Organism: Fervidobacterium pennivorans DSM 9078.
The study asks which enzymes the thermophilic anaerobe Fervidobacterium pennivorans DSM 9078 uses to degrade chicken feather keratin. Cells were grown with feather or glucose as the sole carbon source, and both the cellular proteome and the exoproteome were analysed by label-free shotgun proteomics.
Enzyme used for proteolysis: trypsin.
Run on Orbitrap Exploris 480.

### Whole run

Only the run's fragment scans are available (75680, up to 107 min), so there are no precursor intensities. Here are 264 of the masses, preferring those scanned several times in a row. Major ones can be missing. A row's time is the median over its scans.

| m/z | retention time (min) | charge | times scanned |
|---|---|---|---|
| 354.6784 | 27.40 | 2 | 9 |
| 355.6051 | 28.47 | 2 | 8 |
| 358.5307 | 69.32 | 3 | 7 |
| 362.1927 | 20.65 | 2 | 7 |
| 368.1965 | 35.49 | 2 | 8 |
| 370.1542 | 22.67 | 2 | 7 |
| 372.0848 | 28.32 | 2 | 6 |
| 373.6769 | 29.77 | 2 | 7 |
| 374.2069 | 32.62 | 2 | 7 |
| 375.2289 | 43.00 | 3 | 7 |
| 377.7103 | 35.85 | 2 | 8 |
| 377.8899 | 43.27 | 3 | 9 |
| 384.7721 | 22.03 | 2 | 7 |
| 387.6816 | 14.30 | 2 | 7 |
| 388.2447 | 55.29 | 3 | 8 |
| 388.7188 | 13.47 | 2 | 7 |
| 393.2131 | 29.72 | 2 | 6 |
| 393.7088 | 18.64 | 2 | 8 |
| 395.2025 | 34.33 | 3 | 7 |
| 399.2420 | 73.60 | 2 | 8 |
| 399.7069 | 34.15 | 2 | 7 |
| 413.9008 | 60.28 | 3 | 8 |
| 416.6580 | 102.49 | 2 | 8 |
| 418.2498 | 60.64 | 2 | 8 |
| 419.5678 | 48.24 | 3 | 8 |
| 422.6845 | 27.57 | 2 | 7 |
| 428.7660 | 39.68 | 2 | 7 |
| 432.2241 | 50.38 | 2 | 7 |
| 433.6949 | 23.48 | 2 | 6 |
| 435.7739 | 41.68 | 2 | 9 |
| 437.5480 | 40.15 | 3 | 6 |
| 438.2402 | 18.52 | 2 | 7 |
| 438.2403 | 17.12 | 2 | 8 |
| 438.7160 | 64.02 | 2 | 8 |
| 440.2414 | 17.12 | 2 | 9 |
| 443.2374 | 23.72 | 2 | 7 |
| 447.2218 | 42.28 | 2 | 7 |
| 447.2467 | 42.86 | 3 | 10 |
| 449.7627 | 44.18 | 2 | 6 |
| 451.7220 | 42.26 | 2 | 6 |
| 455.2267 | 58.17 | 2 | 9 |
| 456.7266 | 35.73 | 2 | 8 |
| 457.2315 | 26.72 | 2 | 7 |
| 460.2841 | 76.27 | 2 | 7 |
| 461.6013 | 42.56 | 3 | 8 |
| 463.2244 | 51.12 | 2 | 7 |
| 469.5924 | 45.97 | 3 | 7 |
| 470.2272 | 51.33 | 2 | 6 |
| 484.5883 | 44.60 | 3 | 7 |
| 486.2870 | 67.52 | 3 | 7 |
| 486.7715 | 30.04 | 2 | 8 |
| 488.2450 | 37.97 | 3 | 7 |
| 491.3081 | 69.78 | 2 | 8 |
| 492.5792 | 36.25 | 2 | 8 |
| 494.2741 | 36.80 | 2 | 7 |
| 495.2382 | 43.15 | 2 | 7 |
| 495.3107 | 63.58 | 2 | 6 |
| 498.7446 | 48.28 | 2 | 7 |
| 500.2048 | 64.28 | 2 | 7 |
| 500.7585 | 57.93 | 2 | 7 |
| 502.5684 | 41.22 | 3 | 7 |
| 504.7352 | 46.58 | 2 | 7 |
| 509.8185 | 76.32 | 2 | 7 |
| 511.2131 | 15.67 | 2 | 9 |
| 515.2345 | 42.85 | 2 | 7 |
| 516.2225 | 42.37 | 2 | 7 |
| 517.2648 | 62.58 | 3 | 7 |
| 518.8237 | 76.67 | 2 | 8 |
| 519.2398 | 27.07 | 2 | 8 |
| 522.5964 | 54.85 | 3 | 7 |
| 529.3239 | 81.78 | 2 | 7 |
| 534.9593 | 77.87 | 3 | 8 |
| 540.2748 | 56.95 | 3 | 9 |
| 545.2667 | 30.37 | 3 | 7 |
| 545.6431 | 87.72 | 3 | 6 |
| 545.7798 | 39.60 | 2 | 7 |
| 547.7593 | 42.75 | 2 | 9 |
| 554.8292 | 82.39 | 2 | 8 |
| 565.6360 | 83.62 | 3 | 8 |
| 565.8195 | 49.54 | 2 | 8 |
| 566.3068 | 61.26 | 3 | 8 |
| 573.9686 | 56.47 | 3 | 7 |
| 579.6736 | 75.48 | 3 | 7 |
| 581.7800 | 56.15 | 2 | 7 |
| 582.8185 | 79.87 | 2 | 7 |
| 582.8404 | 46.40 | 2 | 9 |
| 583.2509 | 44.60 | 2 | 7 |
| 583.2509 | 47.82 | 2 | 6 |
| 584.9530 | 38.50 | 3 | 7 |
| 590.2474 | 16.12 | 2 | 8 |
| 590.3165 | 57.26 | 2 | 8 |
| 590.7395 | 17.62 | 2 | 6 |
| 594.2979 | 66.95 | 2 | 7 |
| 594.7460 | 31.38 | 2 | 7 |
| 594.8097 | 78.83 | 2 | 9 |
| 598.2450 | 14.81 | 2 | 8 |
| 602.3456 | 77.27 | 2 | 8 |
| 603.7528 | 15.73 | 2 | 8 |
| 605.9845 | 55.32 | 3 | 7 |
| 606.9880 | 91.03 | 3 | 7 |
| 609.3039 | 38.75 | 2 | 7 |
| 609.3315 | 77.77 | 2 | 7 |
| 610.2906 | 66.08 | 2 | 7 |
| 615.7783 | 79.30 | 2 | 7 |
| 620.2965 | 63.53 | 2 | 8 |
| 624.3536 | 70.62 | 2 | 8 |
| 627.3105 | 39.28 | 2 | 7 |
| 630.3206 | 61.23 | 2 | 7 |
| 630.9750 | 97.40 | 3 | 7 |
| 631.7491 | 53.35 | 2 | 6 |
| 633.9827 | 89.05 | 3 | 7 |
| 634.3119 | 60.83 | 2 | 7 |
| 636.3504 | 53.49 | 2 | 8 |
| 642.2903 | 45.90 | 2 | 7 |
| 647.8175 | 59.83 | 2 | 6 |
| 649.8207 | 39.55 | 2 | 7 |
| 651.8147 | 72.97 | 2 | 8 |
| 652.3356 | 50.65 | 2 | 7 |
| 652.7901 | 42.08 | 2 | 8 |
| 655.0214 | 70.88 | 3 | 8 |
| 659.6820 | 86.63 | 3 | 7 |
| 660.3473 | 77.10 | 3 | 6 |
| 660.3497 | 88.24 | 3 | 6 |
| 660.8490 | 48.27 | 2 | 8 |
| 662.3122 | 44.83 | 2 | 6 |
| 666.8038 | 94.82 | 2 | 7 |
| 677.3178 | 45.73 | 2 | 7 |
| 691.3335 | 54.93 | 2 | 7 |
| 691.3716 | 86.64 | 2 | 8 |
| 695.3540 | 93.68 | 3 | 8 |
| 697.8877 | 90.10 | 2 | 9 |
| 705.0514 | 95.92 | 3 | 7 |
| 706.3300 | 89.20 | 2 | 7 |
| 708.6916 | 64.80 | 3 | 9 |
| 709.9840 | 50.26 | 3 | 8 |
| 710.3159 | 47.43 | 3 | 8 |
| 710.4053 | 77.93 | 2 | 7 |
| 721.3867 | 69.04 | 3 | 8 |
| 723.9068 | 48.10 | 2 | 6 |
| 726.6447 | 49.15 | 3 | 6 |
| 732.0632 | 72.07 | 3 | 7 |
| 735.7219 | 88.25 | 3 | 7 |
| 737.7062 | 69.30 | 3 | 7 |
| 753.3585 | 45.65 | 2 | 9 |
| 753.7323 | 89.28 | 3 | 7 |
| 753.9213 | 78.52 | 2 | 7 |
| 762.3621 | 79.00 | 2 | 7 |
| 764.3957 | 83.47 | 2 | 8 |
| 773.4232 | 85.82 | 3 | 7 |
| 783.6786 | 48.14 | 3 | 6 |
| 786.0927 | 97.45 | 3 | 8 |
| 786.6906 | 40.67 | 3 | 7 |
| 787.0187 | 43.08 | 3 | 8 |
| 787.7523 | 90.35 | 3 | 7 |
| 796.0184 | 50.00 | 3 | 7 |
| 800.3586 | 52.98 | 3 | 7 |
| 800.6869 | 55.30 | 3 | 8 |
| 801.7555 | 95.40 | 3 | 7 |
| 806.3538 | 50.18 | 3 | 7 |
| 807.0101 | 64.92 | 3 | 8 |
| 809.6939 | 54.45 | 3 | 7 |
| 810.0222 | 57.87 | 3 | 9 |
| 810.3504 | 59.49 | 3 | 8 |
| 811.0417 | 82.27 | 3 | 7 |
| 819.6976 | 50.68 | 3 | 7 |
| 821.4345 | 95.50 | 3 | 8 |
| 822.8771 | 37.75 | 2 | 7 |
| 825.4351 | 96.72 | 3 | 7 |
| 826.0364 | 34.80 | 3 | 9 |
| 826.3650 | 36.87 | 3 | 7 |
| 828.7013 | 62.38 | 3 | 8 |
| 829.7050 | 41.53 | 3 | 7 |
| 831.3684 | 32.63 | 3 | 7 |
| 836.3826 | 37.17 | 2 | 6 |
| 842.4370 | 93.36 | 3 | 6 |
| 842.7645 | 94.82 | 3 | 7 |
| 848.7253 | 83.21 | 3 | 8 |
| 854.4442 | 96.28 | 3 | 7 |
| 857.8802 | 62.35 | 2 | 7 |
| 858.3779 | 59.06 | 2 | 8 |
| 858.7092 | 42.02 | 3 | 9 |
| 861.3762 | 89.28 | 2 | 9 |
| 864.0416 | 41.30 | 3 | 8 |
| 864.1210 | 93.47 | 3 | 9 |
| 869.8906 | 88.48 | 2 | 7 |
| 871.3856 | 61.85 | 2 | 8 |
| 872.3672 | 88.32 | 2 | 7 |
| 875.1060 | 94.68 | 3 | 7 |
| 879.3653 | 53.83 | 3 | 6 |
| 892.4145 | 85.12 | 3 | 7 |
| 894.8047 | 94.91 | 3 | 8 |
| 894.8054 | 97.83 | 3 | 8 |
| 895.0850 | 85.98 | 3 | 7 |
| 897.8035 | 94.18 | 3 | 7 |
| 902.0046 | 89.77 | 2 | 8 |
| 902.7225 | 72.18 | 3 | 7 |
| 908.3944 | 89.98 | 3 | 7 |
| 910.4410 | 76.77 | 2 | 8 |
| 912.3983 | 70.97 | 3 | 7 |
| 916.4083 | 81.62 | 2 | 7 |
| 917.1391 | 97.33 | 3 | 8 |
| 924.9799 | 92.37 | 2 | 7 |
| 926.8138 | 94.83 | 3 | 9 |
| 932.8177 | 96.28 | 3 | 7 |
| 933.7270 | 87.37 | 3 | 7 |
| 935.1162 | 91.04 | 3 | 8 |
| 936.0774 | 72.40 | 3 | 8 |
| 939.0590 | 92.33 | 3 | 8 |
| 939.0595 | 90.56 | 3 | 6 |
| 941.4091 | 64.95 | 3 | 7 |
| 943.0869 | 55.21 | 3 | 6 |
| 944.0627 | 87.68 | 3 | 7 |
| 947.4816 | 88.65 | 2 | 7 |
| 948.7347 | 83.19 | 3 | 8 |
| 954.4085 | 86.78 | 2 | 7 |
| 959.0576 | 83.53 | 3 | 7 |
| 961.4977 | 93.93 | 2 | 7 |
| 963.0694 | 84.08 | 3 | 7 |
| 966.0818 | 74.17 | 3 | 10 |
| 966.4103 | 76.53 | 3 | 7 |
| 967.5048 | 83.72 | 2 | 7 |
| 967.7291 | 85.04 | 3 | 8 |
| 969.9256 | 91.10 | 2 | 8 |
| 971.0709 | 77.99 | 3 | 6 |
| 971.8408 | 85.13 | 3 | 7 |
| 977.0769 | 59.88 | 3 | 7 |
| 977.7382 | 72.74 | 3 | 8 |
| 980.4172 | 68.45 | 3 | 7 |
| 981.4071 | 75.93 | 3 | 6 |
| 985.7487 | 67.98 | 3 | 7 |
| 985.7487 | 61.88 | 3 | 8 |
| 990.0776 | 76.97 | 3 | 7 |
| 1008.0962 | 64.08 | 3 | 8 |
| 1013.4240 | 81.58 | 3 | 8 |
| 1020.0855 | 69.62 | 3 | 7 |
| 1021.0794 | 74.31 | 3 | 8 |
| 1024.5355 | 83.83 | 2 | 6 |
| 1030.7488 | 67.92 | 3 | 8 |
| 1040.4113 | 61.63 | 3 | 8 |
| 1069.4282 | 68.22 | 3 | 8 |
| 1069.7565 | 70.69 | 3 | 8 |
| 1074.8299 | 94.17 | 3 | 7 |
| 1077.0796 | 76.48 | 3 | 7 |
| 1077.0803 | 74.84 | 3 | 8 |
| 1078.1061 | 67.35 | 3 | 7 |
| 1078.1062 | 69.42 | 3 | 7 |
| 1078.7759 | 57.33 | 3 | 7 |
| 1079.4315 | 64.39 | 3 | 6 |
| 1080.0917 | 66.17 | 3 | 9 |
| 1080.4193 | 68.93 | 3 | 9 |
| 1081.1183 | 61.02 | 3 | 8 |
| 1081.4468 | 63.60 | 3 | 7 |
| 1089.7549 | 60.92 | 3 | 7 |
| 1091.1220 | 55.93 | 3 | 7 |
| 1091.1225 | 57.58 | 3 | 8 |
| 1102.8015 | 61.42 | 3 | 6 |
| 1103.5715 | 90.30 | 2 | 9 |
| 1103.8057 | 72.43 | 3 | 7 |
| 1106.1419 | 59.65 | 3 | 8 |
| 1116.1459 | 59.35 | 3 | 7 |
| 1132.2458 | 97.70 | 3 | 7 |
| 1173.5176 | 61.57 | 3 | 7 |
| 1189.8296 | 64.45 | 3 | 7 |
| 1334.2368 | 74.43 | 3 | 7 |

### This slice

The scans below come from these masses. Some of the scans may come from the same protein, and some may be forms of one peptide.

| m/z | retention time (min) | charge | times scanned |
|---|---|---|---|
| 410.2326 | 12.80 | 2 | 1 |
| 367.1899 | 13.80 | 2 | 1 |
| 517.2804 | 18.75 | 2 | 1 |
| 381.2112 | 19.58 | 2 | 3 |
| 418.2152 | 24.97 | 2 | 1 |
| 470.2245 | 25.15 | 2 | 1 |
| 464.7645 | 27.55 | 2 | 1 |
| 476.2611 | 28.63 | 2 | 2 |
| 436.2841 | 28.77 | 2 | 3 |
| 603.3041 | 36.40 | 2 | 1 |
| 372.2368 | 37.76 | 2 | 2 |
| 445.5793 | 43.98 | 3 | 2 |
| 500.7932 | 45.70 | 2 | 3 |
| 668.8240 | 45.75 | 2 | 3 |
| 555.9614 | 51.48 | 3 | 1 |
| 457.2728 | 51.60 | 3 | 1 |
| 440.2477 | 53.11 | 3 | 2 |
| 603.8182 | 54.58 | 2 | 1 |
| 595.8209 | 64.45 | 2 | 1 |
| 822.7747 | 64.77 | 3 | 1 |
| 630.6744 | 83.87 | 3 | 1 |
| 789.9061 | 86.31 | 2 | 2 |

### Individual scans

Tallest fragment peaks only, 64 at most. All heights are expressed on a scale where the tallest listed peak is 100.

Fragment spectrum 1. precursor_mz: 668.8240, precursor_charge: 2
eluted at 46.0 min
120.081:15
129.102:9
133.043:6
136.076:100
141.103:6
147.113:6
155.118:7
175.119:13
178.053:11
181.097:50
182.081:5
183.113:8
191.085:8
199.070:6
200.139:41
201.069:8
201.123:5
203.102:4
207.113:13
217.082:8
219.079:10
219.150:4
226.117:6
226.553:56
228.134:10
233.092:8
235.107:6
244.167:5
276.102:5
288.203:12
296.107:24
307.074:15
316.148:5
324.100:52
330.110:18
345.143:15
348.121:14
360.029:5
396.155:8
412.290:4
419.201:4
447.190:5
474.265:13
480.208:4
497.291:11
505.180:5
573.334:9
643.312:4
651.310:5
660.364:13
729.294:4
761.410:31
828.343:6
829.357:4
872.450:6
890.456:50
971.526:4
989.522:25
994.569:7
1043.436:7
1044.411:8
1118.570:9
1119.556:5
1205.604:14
Annotated peaks:
* 175.119 = y1
* 191.085 = a2
* 201.069 = b2-18
* 219.079 = b2
* 288.203 = y2
* 316.148 = int. SEV
* 330.110 = b3-18
* 348.121 = b3
* 447.190 = b4
* 474.265 = y4
* 573.334 = y5
* 660.364 = y6
* 761.410 = y7
* 872.450 = y8-18
* 890.456 = y8
* 989.522 = y9
* 1118.570 = y10
* 1205.604 = y11
Likeliest peptide: MSEVETSVGEIR (firm)

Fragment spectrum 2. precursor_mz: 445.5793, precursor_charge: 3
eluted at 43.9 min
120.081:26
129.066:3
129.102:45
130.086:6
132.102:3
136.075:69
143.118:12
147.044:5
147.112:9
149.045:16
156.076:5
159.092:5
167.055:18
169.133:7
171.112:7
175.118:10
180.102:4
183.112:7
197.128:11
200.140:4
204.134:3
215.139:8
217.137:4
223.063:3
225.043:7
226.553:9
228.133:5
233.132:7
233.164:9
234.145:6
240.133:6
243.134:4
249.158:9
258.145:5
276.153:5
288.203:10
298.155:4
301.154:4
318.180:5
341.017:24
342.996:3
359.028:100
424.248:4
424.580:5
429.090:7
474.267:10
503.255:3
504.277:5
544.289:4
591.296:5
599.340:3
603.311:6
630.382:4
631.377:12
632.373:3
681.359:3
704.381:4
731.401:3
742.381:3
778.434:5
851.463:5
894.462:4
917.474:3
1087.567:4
Annotated peaks:
* 129.102 = y1-18
* 130.086 = y1-17
* 147.112 = y1
* 197.128 = b2-64
* 233.132 = a2
* 234.145 = y2
* 424.248 = parent-64^3
* 424.580 = parent-64^3 iso1
* 503.255 = b4
* 591.296 = y5
* 704.381 = y6
Likeliest peptide: M(ox)LIEKIEEVSK (good)

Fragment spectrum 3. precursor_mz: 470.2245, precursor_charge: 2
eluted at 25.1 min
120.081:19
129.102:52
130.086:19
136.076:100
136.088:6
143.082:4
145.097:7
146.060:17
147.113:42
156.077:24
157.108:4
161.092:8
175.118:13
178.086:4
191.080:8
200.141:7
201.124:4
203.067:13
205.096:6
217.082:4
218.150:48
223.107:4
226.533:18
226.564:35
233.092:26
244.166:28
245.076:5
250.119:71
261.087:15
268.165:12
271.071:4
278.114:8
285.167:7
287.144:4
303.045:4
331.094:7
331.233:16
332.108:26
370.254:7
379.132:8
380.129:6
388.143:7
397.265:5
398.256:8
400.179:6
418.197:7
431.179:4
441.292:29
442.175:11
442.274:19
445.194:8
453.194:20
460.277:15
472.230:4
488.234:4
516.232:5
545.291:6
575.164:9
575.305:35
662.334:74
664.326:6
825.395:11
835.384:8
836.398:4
Annotated peaks:
* 129.102 = y1-18
* 130.086 = y1-17
* 136.076 = imm(Y)
* 147.113 = y1
* 200.141 = y2-18
* 201.124 = y2-17
* 203.067 = int. SD
* 217.082 = int. DE-28
* 218.150 = y2
* 245.076 = int. DE
* 250.119 = a2
* 261.087 = b2-17
* 278.114 = b2
* 331.233 = y3
* 332.108 = int. SDE
* 445.194 = int. SDEL
* 460.277 = y4
* 575.305 = y5
* 662.334 = y6
* 825.395 = y7
Likeliest peptide: NYSDELAK (firm)

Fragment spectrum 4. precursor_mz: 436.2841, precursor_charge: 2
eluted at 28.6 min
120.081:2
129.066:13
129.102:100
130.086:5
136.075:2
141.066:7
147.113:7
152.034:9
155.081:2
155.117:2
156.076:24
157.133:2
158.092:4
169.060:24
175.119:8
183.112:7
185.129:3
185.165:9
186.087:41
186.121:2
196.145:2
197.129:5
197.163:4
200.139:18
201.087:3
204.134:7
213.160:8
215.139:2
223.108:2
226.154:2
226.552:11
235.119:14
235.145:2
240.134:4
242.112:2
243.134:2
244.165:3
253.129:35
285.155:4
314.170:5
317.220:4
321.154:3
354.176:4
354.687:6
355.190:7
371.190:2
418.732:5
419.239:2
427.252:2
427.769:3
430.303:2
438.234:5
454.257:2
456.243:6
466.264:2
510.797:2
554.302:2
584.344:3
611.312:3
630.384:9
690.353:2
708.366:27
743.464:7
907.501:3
Annotated peaks:
* 129.102 = y1-18
* 130.086 = y1-17
* 147.113 = y1
* 204.134 = y2
* 317.220 = y3
* 427.769 = parent-17^2
* 430.303 = y4
* 630.384 = y6
* 743.464 = y7
Likeliest peptide: KIAEILGK (good)

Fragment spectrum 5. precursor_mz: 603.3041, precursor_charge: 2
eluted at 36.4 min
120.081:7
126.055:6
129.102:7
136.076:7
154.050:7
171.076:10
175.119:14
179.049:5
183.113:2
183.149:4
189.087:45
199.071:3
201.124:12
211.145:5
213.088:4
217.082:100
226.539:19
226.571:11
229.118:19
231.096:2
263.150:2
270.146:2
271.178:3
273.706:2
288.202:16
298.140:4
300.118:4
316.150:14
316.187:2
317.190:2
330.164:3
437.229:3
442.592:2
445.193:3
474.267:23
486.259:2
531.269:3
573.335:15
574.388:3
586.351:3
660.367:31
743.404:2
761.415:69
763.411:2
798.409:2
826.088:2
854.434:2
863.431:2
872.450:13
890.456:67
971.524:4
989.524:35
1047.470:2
Against scan 1, the neutral mass is about 131.04 Da lighter. Shared peaks include scan 1's y1, y2, y4, y5, y6, y7, y8 and y9. Shifted by that mass: scan 1's b3 to 217.082 (b2 here), b4 to 316.150 (b3 here).
Annotated peaks:
* 175.119 = y1
* 189.087 = a2
* 199.071 = b2-18
* 201.124 = int. EV-28
* 213.088 = int. ET-18
* 217.082 = b2
* 229.118 = int. EV
* 231.096 = int. ET
* 271.178 = y2-17
* 288.202 = y2
* 298.140 = b3-18
* 316.150 = b3
* 330.164 = int. VET
* 445.193 = b4
* 474.267 = y4
* 486.259 = y9-18^2
* 573.335 = y5
* 660.367 = y6
* 743.404 = y7-18
* 761.415 = y7
* 872.450 = y8-18
* 890.456 = y8
* 989.524 = y9
Likeliest peptide: SEVETSVGEIR (firm)

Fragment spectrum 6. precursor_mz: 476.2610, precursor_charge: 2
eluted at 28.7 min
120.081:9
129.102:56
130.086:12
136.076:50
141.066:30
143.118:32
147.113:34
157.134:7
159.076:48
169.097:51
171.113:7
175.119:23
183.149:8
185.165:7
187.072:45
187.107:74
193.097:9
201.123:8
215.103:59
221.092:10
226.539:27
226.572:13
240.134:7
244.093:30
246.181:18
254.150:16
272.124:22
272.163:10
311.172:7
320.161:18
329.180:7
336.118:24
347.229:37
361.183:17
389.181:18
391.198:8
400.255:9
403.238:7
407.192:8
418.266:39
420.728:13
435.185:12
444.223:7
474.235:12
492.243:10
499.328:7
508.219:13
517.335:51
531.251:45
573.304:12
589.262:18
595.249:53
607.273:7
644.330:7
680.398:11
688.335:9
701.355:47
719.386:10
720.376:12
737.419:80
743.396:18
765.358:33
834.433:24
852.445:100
Annotated peaks:
* 129.102 = y1-18
* 130.086 = y1-17
* 136.076 = imm(Y)
* 143.118 = int. VA-28
* 147.113 = y1
* 171.113 = int. VA
* 187.107 = a2
* 193.097 = int. GY-28
* 201.123 = y4-17^2
* 215.103 = b2
* 221.092 = int. GY
* 246.181 = y2
* 272.124 = b3
* 320.161 = int. GYV
* 336.118 = int. DGY
* 347.229 = y3
* 391.198 = int. GYVA
* 400.255 = y4-18
* 407.192 = a4
* 418.266 = y4
* 435.185 = b4
* 499.328 = y5-18
* 517.335 = y5
* 680.398 = y6
* 688.335 = b7-18
* 737.419 = y7
* 834.433 = y8-18
* 852.445 = y8
Likeliest peptide: VDGYVATVK (firm)

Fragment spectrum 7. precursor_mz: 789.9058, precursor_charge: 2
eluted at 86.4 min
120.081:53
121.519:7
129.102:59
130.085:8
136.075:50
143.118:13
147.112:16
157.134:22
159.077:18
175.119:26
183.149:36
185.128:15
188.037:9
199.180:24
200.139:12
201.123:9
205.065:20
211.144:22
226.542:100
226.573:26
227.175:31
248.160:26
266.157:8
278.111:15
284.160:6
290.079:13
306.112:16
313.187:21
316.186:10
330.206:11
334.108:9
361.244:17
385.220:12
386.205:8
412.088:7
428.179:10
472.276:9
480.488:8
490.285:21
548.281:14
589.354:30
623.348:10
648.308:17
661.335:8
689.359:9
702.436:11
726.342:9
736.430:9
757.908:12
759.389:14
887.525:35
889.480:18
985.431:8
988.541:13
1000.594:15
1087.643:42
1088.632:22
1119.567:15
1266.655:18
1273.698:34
Annotated peaks:
* 129.102 = y1-18
* 130.085 = y1-17
* 147.112 = y1
* 159.077 = b2
* 248.160 = y2
* 278.111 = a3
* 306.112 = b3
* 334.108 = int. M(ox)GE
* 361.244 = y3
* 386.205 = int. SLNA
* 428.179 = b5-64
* 472.276 = y4-18
* 490.285 = y4
* 589.354 = y5
* 702.436 = y6
* 757.908 = parent-64^2
* 887.525 = y8
* 1000.594 = y9
* 1087.643 = y10
* 1273.698 = y12
Likeliest peptide: TGM(ox)GESLNAIVELTK (firm)

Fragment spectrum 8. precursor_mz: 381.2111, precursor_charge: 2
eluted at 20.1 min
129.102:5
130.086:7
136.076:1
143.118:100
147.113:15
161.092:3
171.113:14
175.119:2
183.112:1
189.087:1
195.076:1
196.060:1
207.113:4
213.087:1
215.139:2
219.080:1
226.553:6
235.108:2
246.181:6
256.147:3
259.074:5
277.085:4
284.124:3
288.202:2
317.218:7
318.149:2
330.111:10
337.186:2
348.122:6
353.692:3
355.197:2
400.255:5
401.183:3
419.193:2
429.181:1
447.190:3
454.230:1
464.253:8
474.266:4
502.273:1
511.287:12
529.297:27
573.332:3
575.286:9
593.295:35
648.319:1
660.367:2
Against scan 5, the neutral mass is about 444.19 Da lighter. Shared peaks include that scan's y1, y2, y4, y5 and y6.
Annotated peaks:
* 161.092 = a2
* 175.119 = y1
* 189.087 = b2
* 288.202 = y2
* 474.266 = y4
* 573.332 = y5
* 660.367 = y6
Likeliest peptide: TSVGEIR (fair)

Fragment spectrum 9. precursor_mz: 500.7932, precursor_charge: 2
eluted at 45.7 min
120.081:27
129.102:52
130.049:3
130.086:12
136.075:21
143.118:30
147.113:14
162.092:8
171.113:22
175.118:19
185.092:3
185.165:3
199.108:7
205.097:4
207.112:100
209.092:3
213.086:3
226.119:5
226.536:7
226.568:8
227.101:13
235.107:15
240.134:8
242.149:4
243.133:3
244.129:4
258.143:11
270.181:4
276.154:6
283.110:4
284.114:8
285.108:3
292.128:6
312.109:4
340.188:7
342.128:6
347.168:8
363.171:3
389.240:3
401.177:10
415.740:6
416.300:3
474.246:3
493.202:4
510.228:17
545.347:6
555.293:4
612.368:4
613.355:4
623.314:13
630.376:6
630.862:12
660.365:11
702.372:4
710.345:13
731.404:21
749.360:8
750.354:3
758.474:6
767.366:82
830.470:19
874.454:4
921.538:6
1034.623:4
Annotated peaks:
* 129.102 = y1-18
* 130.086 = y1-17
* 143.118 = a2
* 147.113 = y1
* 171.113 = b2
* 270.181 = b3
* 415.740 = y7^2
* 416.300 = y3
* 660.365 = y5
* 731.404 = y6
* 830.470 = y7
Likeliest peptide: AVVADEIRK (firm)

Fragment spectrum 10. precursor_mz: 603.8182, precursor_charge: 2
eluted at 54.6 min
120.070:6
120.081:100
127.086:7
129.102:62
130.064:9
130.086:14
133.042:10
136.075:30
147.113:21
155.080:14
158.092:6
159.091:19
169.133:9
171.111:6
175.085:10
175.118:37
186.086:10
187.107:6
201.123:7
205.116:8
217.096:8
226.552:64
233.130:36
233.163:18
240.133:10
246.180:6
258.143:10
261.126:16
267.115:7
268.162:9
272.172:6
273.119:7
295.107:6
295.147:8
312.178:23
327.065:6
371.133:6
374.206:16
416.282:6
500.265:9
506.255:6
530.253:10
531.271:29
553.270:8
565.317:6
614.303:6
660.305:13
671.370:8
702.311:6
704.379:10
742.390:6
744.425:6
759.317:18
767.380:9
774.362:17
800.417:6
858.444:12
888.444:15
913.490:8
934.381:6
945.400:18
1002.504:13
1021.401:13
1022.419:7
Annotated peaks:
* 187.107 = y2-18
* 205.116 = y2
* 233.130 = a2
* 261.126 = b2
* 374.206 = b3
* 704.379 = y6
* 744.425 = b6
* 1002.504 = b8
Likeliest peptide: M(ox)LIEKIEEVS (tentative)

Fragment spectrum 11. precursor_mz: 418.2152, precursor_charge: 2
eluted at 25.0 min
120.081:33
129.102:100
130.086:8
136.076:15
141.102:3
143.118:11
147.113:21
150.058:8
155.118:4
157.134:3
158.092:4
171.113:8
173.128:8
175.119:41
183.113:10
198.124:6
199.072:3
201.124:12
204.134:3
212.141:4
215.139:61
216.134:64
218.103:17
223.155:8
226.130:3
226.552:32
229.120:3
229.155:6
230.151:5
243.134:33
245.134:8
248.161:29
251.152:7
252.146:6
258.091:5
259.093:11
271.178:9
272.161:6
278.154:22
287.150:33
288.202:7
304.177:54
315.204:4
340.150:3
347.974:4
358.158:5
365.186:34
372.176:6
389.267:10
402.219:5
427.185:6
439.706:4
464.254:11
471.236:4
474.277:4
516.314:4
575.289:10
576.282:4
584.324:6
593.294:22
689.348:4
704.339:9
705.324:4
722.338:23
Annotated peaks:
* 150.058 = y1
* 215.139 = a2
* 243.134 = b2
* 278.154 = y2
* 315.204 = int. VSK
* 340.150 = int. EEV-18
* 358.158 = int. EEV
* 365.186 = y3
* 372.176 = b3
* 464.254 = y4
* 575.289 = y5-18
* 593.294 = y5
* 722.338 = y6
Likeliest peptide: IEEVSKM (firm)

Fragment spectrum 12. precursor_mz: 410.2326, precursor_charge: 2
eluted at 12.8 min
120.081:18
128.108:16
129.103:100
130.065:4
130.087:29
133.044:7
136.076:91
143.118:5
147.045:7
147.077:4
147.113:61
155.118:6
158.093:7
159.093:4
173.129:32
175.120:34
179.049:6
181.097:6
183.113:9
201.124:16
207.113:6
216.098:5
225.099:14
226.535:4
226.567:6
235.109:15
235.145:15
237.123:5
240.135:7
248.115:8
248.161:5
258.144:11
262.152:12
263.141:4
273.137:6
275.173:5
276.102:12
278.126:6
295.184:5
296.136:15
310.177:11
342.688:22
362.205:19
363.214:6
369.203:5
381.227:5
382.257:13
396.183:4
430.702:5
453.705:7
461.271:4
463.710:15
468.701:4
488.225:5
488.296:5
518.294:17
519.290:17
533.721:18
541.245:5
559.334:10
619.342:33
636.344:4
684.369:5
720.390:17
Annotated peaks:
* 129.103 = y1-18
* 130.087 = y1-17
* 147.113 = y1
* 173.129 = a2
* 183.113 = b2-18
* 201.124 = b2
* 258.144 = y2-17
* 275.173 = y2
* 310.177 = y6^2
* 362.205 = y3
* 461.271 = y4
* 518.294 = y5
* 619.342 = y6
* 720.390 = y7
Likeliest peptide: VTTGVSQK (firm)

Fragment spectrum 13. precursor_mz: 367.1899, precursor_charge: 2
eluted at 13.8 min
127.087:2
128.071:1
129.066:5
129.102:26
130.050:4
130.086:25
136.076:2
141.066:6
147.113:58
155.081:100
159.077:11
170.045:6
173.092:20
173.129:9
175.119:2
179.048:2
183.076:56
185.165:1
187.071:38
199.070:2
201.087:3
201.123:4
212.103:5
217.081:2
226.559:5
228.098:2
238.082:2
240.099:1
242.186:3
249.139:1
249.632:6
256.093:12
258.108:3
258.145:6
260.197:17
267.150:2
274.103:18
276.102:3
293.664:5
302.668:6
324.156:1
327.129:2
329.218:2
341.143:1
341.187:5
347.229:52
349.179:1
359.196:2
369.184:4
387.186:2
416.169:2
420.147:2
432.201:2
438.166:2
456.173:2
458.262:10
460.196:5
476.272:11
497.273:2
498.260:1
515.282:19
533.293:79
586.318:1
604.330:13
Annotated peaks:
* 129.066 = int. AG
* 129.102 = y1-18
* 130.086 = y1-17
* 147.113 = y1
* 159.077 = int. GE-28
* 173.092 = a2
* 173.129 = int. SL-28
* 183.076 = b2-18
* 187.071 = int. GE
* 199.070 = int. ES-18
* 201.087 = b2
* 201.123 = int. SL
* 217.081 = int. ES
* 240.099 = b3-18
* 242.186 = y2-18
* 256.093 = int. GES-18
* 258.108 = b3
* 258.145 = y5-18^2
* 260.197 = y2
* 267.150 = y5^2
* 274.103 = int. GES
* 293.664 = y6-18^2
* 302.668 = y6^2
* 329.218 = y3-18
* 347.229 = y3
* 387.186 = int. GESL
* 456.173 = b5-18
* 458.262 = y4-18
* 476.272 = y4
* 515.282 = y5-18
* 533.293 = y5
* 586.318 = y6-18
* 604.330 = y6
Likeliest peptide: EAGESLK (firm)

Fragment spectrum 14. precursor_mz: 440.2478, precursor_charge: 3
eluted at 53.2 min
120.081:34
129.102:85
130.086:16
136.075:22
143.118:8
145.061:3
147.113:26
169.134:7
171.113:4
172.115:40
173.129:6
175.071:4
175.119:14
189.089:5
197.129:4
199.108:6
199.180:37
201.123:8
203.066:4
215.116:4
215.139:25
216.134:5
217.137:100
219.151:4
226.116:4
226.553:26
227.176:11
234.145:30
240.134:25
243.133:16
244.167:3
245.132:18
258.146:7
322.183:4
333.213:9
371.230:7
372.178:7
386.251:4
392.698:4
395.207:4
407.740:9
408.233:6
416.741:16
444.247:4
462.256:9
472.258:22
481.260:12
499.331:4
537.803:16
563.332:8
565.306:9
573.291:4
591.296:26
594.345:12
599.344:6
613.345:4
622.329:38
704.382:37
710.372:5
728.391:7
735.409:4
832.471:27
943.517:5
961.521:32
Against scan 2, this peptide measures about 15.99 Da lighter. The peaks in common include scan 2's y1, y2, y5 and y6.
Annotated peaks:
* 129.102 = y1-18
* 130.086 = y1-17
* 147.113 = y1
* 199.180 = int. LI-28
* 215.139 = int. IE-28
* 216.134 = y2-18
* 217.137 = a2
* 227.176 = int. LI
* 234.145 = y2
* 240.134 = int. EK-18
* 243.133 = int. IE
* 245.132 = b2
* 258.146 = int. EK
* 333.213 = y3
* 371.230 = int. IEK
* 372.178 = int. IEE
* 407.740 = y7-18^2
* 408.233 = y7-17^2
* 416.741 = y7^2
* 444.247 = y4-18
* 462.256 = y4
* 472.258 = y8-18^2
* 481.260 = y8^2
* 537.803 = y9^2
* 573.291 = y5-18
* 591.296 = y5
* 594.345 = y10^2
* 704.382 = y6
* 832.471 = y7
* 943.517 = y8-18
* 961.521 = y8
Likeliest peptide: MLIEKIEEVSK (firm)

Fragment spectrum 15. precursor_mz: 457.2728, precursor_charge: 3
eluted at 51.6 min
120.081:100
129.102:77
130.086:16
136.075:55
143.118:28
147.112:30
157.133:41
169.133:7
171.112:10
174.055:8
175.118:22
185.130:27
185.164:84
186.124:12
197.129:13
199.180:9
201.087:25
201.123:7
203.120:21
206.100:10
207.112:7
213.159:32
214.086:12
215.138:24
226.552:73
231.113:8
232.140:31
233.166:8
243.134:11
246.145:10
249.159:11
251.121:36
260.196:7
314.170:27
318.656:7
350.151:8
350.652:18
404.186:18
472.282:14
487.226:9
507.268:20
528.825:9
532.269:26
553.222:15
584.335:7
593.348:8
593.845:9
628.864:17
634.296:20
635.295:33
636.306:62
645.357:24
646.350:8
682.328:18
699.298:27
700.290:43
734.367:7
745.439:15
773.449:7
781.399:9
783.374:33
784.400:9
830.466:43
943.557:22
Annotated peaks:
* 129.102 = y1-18
* 130.086 = y1-17
* 147.112 = y1
* 157.133 = a2
* 185.130 = b2
* 201.123 = y2-17
* 314.170 = b3
* 472.282 = y9^2
* 528.825 = y10^2
* 532.269 = y5
* 584.335 = y11-18^2
* 593.348 = y11^2
* 593.845 = y11^2 iso1
* 628.864 = y12^2
* 645.357 = y6
* 773.449 = y7
* 830.466 = y8
* 943.557 = y9
Likeliest peptide: IAEILGKIGEQAK (firm)

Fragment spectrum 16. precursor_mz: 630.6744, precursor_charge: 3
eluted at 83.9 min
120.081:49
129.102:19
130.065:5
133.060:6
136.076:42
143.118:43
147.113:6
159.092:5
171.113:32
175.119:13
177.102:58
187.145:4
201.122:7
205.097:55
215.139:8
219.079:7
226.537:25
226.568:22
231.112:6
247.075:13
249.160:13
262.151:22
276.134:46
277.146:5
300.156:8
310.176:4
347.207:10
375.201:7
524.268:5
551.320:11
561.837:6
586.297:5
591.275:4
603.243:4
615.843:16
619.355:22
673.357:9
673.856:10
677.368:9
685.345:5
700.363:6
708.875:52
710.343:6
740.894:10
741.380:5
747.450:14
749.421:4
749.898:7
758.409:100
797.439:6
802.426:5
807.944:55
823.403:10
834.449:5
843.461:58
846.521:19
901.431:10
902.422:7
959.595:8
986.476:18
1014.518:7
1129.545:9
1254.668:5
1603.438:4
Annotated peaks:
* 120.081 = imm(F)
* 143.118 = int. AV-28
* 171.113 = int. AV
* 175.119 = y1
* 177.102 = a2
* 205.097 = b2
* 262.151 = y2
* 276.134 = b3
* 347.207 = a4
* 375.201 = b4
* 551.320 = y9^2
* 591.275 = y5
* 615.843 = y10^2
* 673.357 = y11^2
* 673.856 = y11^2 iso1
* 700.363 = y12-17^2
* 708.875 = y12^2
* 749.898 = y13-17^2
* 758.409 = y13^2
* 807.944 = y14^2
* 834.449 = y15-18^2
* 843.461 = y15^2
Likeliest peptide: GFAVVADEIRKLAEESR (firm)

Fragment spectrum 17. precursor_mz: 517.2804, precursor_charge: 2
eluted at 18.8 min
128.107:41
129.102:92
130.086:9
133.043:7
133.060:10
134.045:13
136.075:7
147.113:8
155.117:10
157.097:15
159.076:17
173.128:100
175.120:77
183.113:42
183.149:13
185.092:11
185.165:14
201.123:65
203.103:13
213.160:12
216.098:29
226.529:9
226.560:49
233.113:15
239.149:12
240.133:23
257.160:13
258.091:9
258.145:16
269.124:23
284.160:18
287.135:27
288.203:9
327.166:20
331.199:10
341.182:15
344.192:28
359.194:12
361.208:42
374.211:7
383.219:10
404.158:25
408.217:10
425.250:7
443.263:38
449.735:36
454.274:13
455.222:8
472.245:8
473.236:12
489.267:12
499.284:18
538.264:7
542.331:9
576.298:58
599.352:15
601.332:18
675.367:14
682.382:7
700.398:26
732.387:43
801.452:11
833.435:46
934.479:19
Compared with scan 12, the neutral mass is about 214.10 Da heavier. Recurring here: scan 12's b2. Moved by the same mass: that scan's y1 to 361.208 (y3 here), y2 to 489.267 (y4 here), y3 to 576.298 (y5 here), y4 to 675.367 (y6 here), y5 to 732.387 (y7 here).
Annotated peaks:
* 134.045 = y1
* 173.128 = a2
* 183.113 = b2-18
* 201.123 = b2
* 233.113 = y2
* 240.133 = int. TGV-18
* 258.145 = int. TGV
* 284.160 = b3-18
* 331.199 = a4
* 341.182 = b4-18
* 344.192 = int. SQK
* 359.194 = b4
* 361.208 = y3
* 408.217 = y8-18^2
* 443.263 = int. VSQK
* 489.267 = y4
* 576.298 = y5
* 675.367 = y6
* 732.387 = y7
* 801.452 = b8
* 833.435 = y8
* 934.479 = y9
Likeliest peptide: VTTGVSQKVD (firm)

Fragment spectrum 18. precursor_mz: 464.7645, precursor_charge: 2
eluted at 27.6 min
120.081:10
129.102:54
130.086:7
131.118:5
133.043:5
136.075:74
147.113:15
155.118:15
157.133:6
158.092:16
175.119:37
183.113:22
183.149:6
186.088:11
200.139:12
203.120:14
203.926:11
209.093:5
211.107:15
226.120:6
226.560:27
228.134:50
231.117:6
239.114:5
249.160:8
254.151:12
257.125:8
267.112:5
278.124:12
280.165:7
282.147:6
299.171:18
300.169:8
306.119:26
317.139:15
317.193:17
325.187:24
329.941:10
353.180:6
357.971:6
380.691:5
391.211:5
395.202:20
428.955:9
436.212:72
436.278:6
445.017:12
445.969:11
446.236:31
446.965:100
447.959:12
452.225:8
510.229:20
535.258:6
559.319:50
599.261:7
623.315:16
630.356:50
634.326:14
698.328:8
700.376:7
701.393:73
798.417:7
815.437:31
Annotated peaks:
* 158.092 = y1-17
* 175.119 = y1
* 200.139 = a2
* 211.107 = b2-17
* 228.134 = b2
* 257.125 = int. NAA
* 280.165 = y5^2
* 282.147 = b3-17
* 299.171 = b3
* 300.169 = y3-17
* 317.193 = y3
* 353.180 = b4-17
* 446.236 = y4
* 559.319 = y5
* 630.356 = y6
* 701.393 = y7
* 798.417 = y8-17
* 815.437 = y8
Likeliest peptide: LNAAIEAAR (firm)

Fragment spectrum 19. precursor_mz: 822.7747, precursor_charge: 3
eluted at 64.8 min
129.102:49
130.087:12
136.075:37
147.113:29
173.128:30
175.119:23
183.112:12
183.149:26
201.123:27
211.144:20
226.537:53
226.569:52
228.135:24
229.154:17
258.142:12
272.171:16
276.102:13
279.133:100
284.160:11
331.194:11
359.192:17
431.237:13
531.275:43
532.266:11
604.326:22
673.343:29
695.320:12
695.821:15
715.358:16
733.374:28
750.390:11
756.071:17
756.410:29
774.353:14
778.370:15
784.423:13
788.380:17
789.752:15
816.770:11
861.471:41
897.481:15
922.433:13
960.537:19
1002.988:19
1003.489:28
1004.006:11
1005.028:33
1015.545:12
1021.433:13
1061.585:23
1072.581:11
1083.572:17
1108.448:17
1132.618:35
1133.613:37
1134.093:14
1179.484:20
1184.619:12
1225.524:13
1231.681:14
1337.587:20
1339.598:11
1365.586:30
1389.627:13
Against scan 12, the neutral mass is about 1646.85 Da heavier. Shared peaks include scan 12's b2 and y1. Shifted by that mass, divided by the ion's charge: scan 12's y6^2 to 1133.613 (y22^2 here).
Annotated peaks:
* 129.102 = y1-18
* 130.087 = y1-17
* 136.075 = imm(Y)
* 147.113 = y1
* 173.128 = a2
* 183.112 = b2-18
* 201.123 = b2
* 258.142 = y5-18^2
* 284.160 = b3-18
* 331.194 = a4
* 359.192 = b4
* 431.237 = y8^2
* 604.326 = y6
* 673.343 = b7
* 715.358 = y7-18
* 733.374 = y7
* 756.071 = y22^3
* 756.410 = y22^3 iso1
* 784.423 = b8-17
* 789.752 = y23^3
* 816.770 = parent-18^3
* 861.471 = y8
* 897.481 = y17^2
* 960.537 = y9
* 1005.028 = y19^2
* 1015.545 = b10
* 1061.585 = y10
* 1132.618 = y11
* 1133.613 = y22^2
* 1231.681 = y12
Likeliest peptide: VTTGVSQKVDGYVATVKEAGESLK (firm)

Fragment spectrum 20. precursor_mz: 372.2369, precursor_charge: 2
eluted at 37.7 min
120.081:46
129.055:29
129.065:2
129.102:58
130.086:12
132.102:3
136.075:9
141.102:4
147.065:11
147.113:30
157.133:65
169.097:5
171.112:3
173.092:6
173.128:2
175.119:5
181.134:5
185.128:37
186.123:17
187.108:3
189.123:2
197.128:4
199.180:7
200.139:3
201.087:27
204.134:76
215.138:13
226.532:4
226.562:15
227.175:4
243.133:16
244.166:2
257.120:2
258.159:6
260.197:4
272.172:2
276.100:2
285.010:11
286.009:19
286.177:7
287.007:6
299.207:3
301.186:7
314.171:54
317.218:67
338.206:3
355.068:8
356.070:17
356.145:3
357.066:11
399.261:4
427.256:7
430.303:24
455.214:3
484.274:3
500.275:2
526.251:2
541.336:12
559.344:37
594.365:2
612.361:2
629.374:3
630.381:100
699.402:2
Against scan 4, this peptide measures about 128.09 Da lighter. The peaks in common include that scan's y1, y2, y3, y4 and y6.
Annotated peaks:
* 129.102 = y1-18
* 130.086 = y1-17
* 147.113 = y1
* 157.133 = a2
* 171.112 = int. LG
* 173.092 = int. AE-28
* 185.128 = b2
* 186.123 = y2-18
* 187.108 = y2-17
* 199.180 = int. IL-28
* 201.087 = int. AE
* 204.134 = y2
* 215.138 = int. EI-28
* 227.175 = int. IL
* 243.133 = int. EI
* 286.177 = a3
* 299.207 = y3-18
* 314.171 = b3
* 317.218 = y3
* 399.261 = a4
* 427.256 = b4
* 430.303 = y4
* 541.336 = y5-18
* 559.344 = y5
* 630.381 = y6
Likeliest peptide: IAEILGK (good)

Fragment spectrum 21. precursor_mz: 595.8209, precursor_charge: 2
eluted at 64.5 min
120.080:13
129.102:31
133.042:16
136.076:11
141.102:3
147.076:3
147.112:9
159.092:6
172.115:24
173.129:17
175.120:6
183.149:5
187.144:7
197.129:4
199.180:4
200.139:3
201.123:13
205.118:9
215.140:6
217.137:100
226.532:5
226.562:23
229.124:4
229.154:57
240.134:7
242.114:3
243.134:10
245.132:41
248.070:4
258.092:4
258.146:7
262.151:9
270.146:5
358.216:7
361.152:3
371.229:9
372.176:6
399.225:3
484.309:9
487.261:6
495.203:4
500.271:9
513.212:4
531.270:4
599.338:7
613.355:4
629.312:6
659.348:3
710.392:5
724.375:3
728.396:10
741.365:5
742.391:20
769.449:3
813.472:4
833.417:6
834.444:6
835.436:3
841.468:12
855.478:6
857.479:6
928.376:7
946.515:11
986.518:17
Relative to scan 14, the neutral mass is about 128.09 Da lighter. Shared peaks include scan 14's b2. Shifted by that mass: that scan's y3 to 205.118 (y2 here), y8 to 833.417 (y7 here).
Annotated peaks:
* 205.118 = y2
* 217.137 = a2
* 245.132 = b2
* 358.216 = b3
* 371.229 = int. IEK
* 372.176 = int. IEE
* 484.309 = int. LIEK
* 487.261 = b4
* 500.271 = int. EKIE
* 833.417 = y7
* 857.479 = b7
* 946.515 = y8
* 986.518 = b8
Likeliest peptide: MLIEKIEEVS (firm)

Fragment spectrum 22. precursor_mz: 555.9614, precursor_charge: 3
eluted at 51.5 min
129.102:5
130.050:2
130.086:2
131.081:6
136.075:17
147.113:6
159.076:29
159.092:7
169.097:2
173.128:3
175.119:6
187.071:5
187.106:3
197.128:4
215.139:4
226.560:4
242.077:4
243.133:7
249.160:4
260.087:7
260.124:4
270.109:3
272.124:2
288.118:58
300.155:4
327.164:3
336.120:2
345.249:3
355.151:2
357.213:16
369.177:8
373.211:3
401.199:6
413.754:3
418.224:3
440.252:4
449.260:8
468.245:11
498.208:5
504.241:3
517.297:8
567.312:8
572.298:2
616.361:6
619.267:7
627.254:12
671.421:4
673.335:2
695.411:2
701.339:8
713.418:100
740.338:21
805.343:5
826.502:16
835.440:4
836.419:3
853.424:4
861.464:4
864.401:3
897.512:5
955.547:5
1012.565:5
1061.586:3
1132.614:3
Compared with scan 6, this peptide measures about 714.35 Da heavier. The peaks in common include that scan's b3 and y1. Moved by the same mass: that scan's y3 to 1061.586 (y10 here), y4 to 1132.614 (y11 here).
Annotated peaks:
* 129.102 = y1-18
* 130.086 = y1-17
* 136.075 = imm(Y)
* 147.113 = y1
* 187.106 = a2
* 272.124 = b3
* 861.464 = y8
* 1061.586 = y10
* 1132.614 = y11
Likeliest peptide: VDGYVATVKEAGESLK (good)
Likely also present: DGSILEYC(cam)R (2+), giving y1 175.119, b3 260.087, y3 498.208, y4 627.254, y5 740.338, y6 853.424

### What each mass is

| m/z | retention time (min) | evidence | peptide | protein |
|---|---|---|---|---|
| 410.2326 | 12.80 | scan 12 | VTTGVSQK | Methyl-accepting chemotaxis protein (H9UAG4) |
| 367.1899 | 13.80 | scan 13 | EAGESLK | Methyl-accepting chemotaxis protein (H9UAG4) |
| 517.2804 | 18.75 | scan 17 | VTTGVSQKVD | Methyl-accepting chemotaxis protein (H9UAG4) |
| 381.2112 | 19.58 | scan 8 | TSVGEIR (uncertain) | Methyl-accepting chemotaxis protein (H9UAG4), if the peptide is right |
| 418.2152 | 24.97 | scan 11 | IEEVSKM | Methyl-accepting chemotaxis protein (H9UAG4) |
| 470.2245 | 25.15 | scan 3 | NYSDELAK | Methyl-accepting chemotaxis protein (H9UAG4) |
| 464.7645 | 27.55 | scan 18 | LNAAIEAAR | Methyl-accepting chemotaxis protein (H9UAG4) |
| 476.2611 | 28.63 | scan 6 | VDGYVATVK | Methyl-accepting chemotaxis protein (H9UAG4) |
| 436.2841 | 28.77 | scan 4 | KIAEILGK | Methyl-accepting chemotaxis protein (H9UAG4) |
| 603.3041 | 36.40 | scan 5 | SEVETSVGEIR | Methyl-accepting chemotaxis protein (H9UAG4) |
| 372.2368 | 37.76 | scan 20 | IAEILGK | Methyl-accepting chemotaxis protein (H9UAG4) |
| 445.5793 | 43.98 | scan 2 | M(ox)LIEKIEEVSK | Methyl-accepting chemotaxis protein (H9UAG4) |
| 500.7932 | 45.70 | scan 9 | AVVADEIRK | Methyl-accepting chemotaxis protein (H9UAG4) |
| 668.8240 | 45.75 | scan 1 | MSEVETSVGEIR | Methyl-accepting chemotaxis protein (H9UAG4) |
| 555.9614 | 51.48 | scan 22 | VDGYVATVKEAGESLK | Methyl-accepting chemotaxis protein (H9UAG4) |
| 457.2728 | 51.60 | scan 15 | IAEILGKIGEQAK | Methyl-accepting chemotaxis protein (H9UAG4) |
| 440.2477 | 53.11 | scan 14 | MLIEKIEEVSK | Methyl-accepting chemotaxis protein (H9UAG4) |
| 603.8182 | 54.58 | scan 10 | M(ox)LIEKIEEVS (uncertain) | Methyl-accepting chemotaxis protein (H9UAG4), if the peptide is right |
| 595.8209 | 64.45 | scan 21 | MLIEKIEEVS | Methyl-accepting chemotaxis protein (H9UAG4) |
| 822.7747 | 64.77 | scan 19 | VTTGVSQKVDGYVATVKEAGESLK | Methyl-accepting chemotaxis protein (H9UAG4) |
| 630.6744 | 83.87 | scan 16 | GFAVVADEIRKLAEESR | Methyl-accepting chemotaxis protein (H9UAG4) |
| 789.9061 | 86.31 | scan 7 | TGM(ox)GESLNAIVELTK | Methyl-accepting chemotaxis protein (H9UAG4) |

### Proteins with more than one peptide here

- Scans 1, 2, 3, 4, 5, 6, 7, 9, 11, 12, 13, 14, 15, 16, 17, 18, 19, 20, 21 and 22: 19 peptides of Methyl-accepting chemotaxis protein (Ferpe_0367, H9UAG4). These scans cover residues 447-473, 497-505, 512-528, 533-546, 551-586 and 641-648 of its 662 residues. Scans 8 and 10 may belong here too.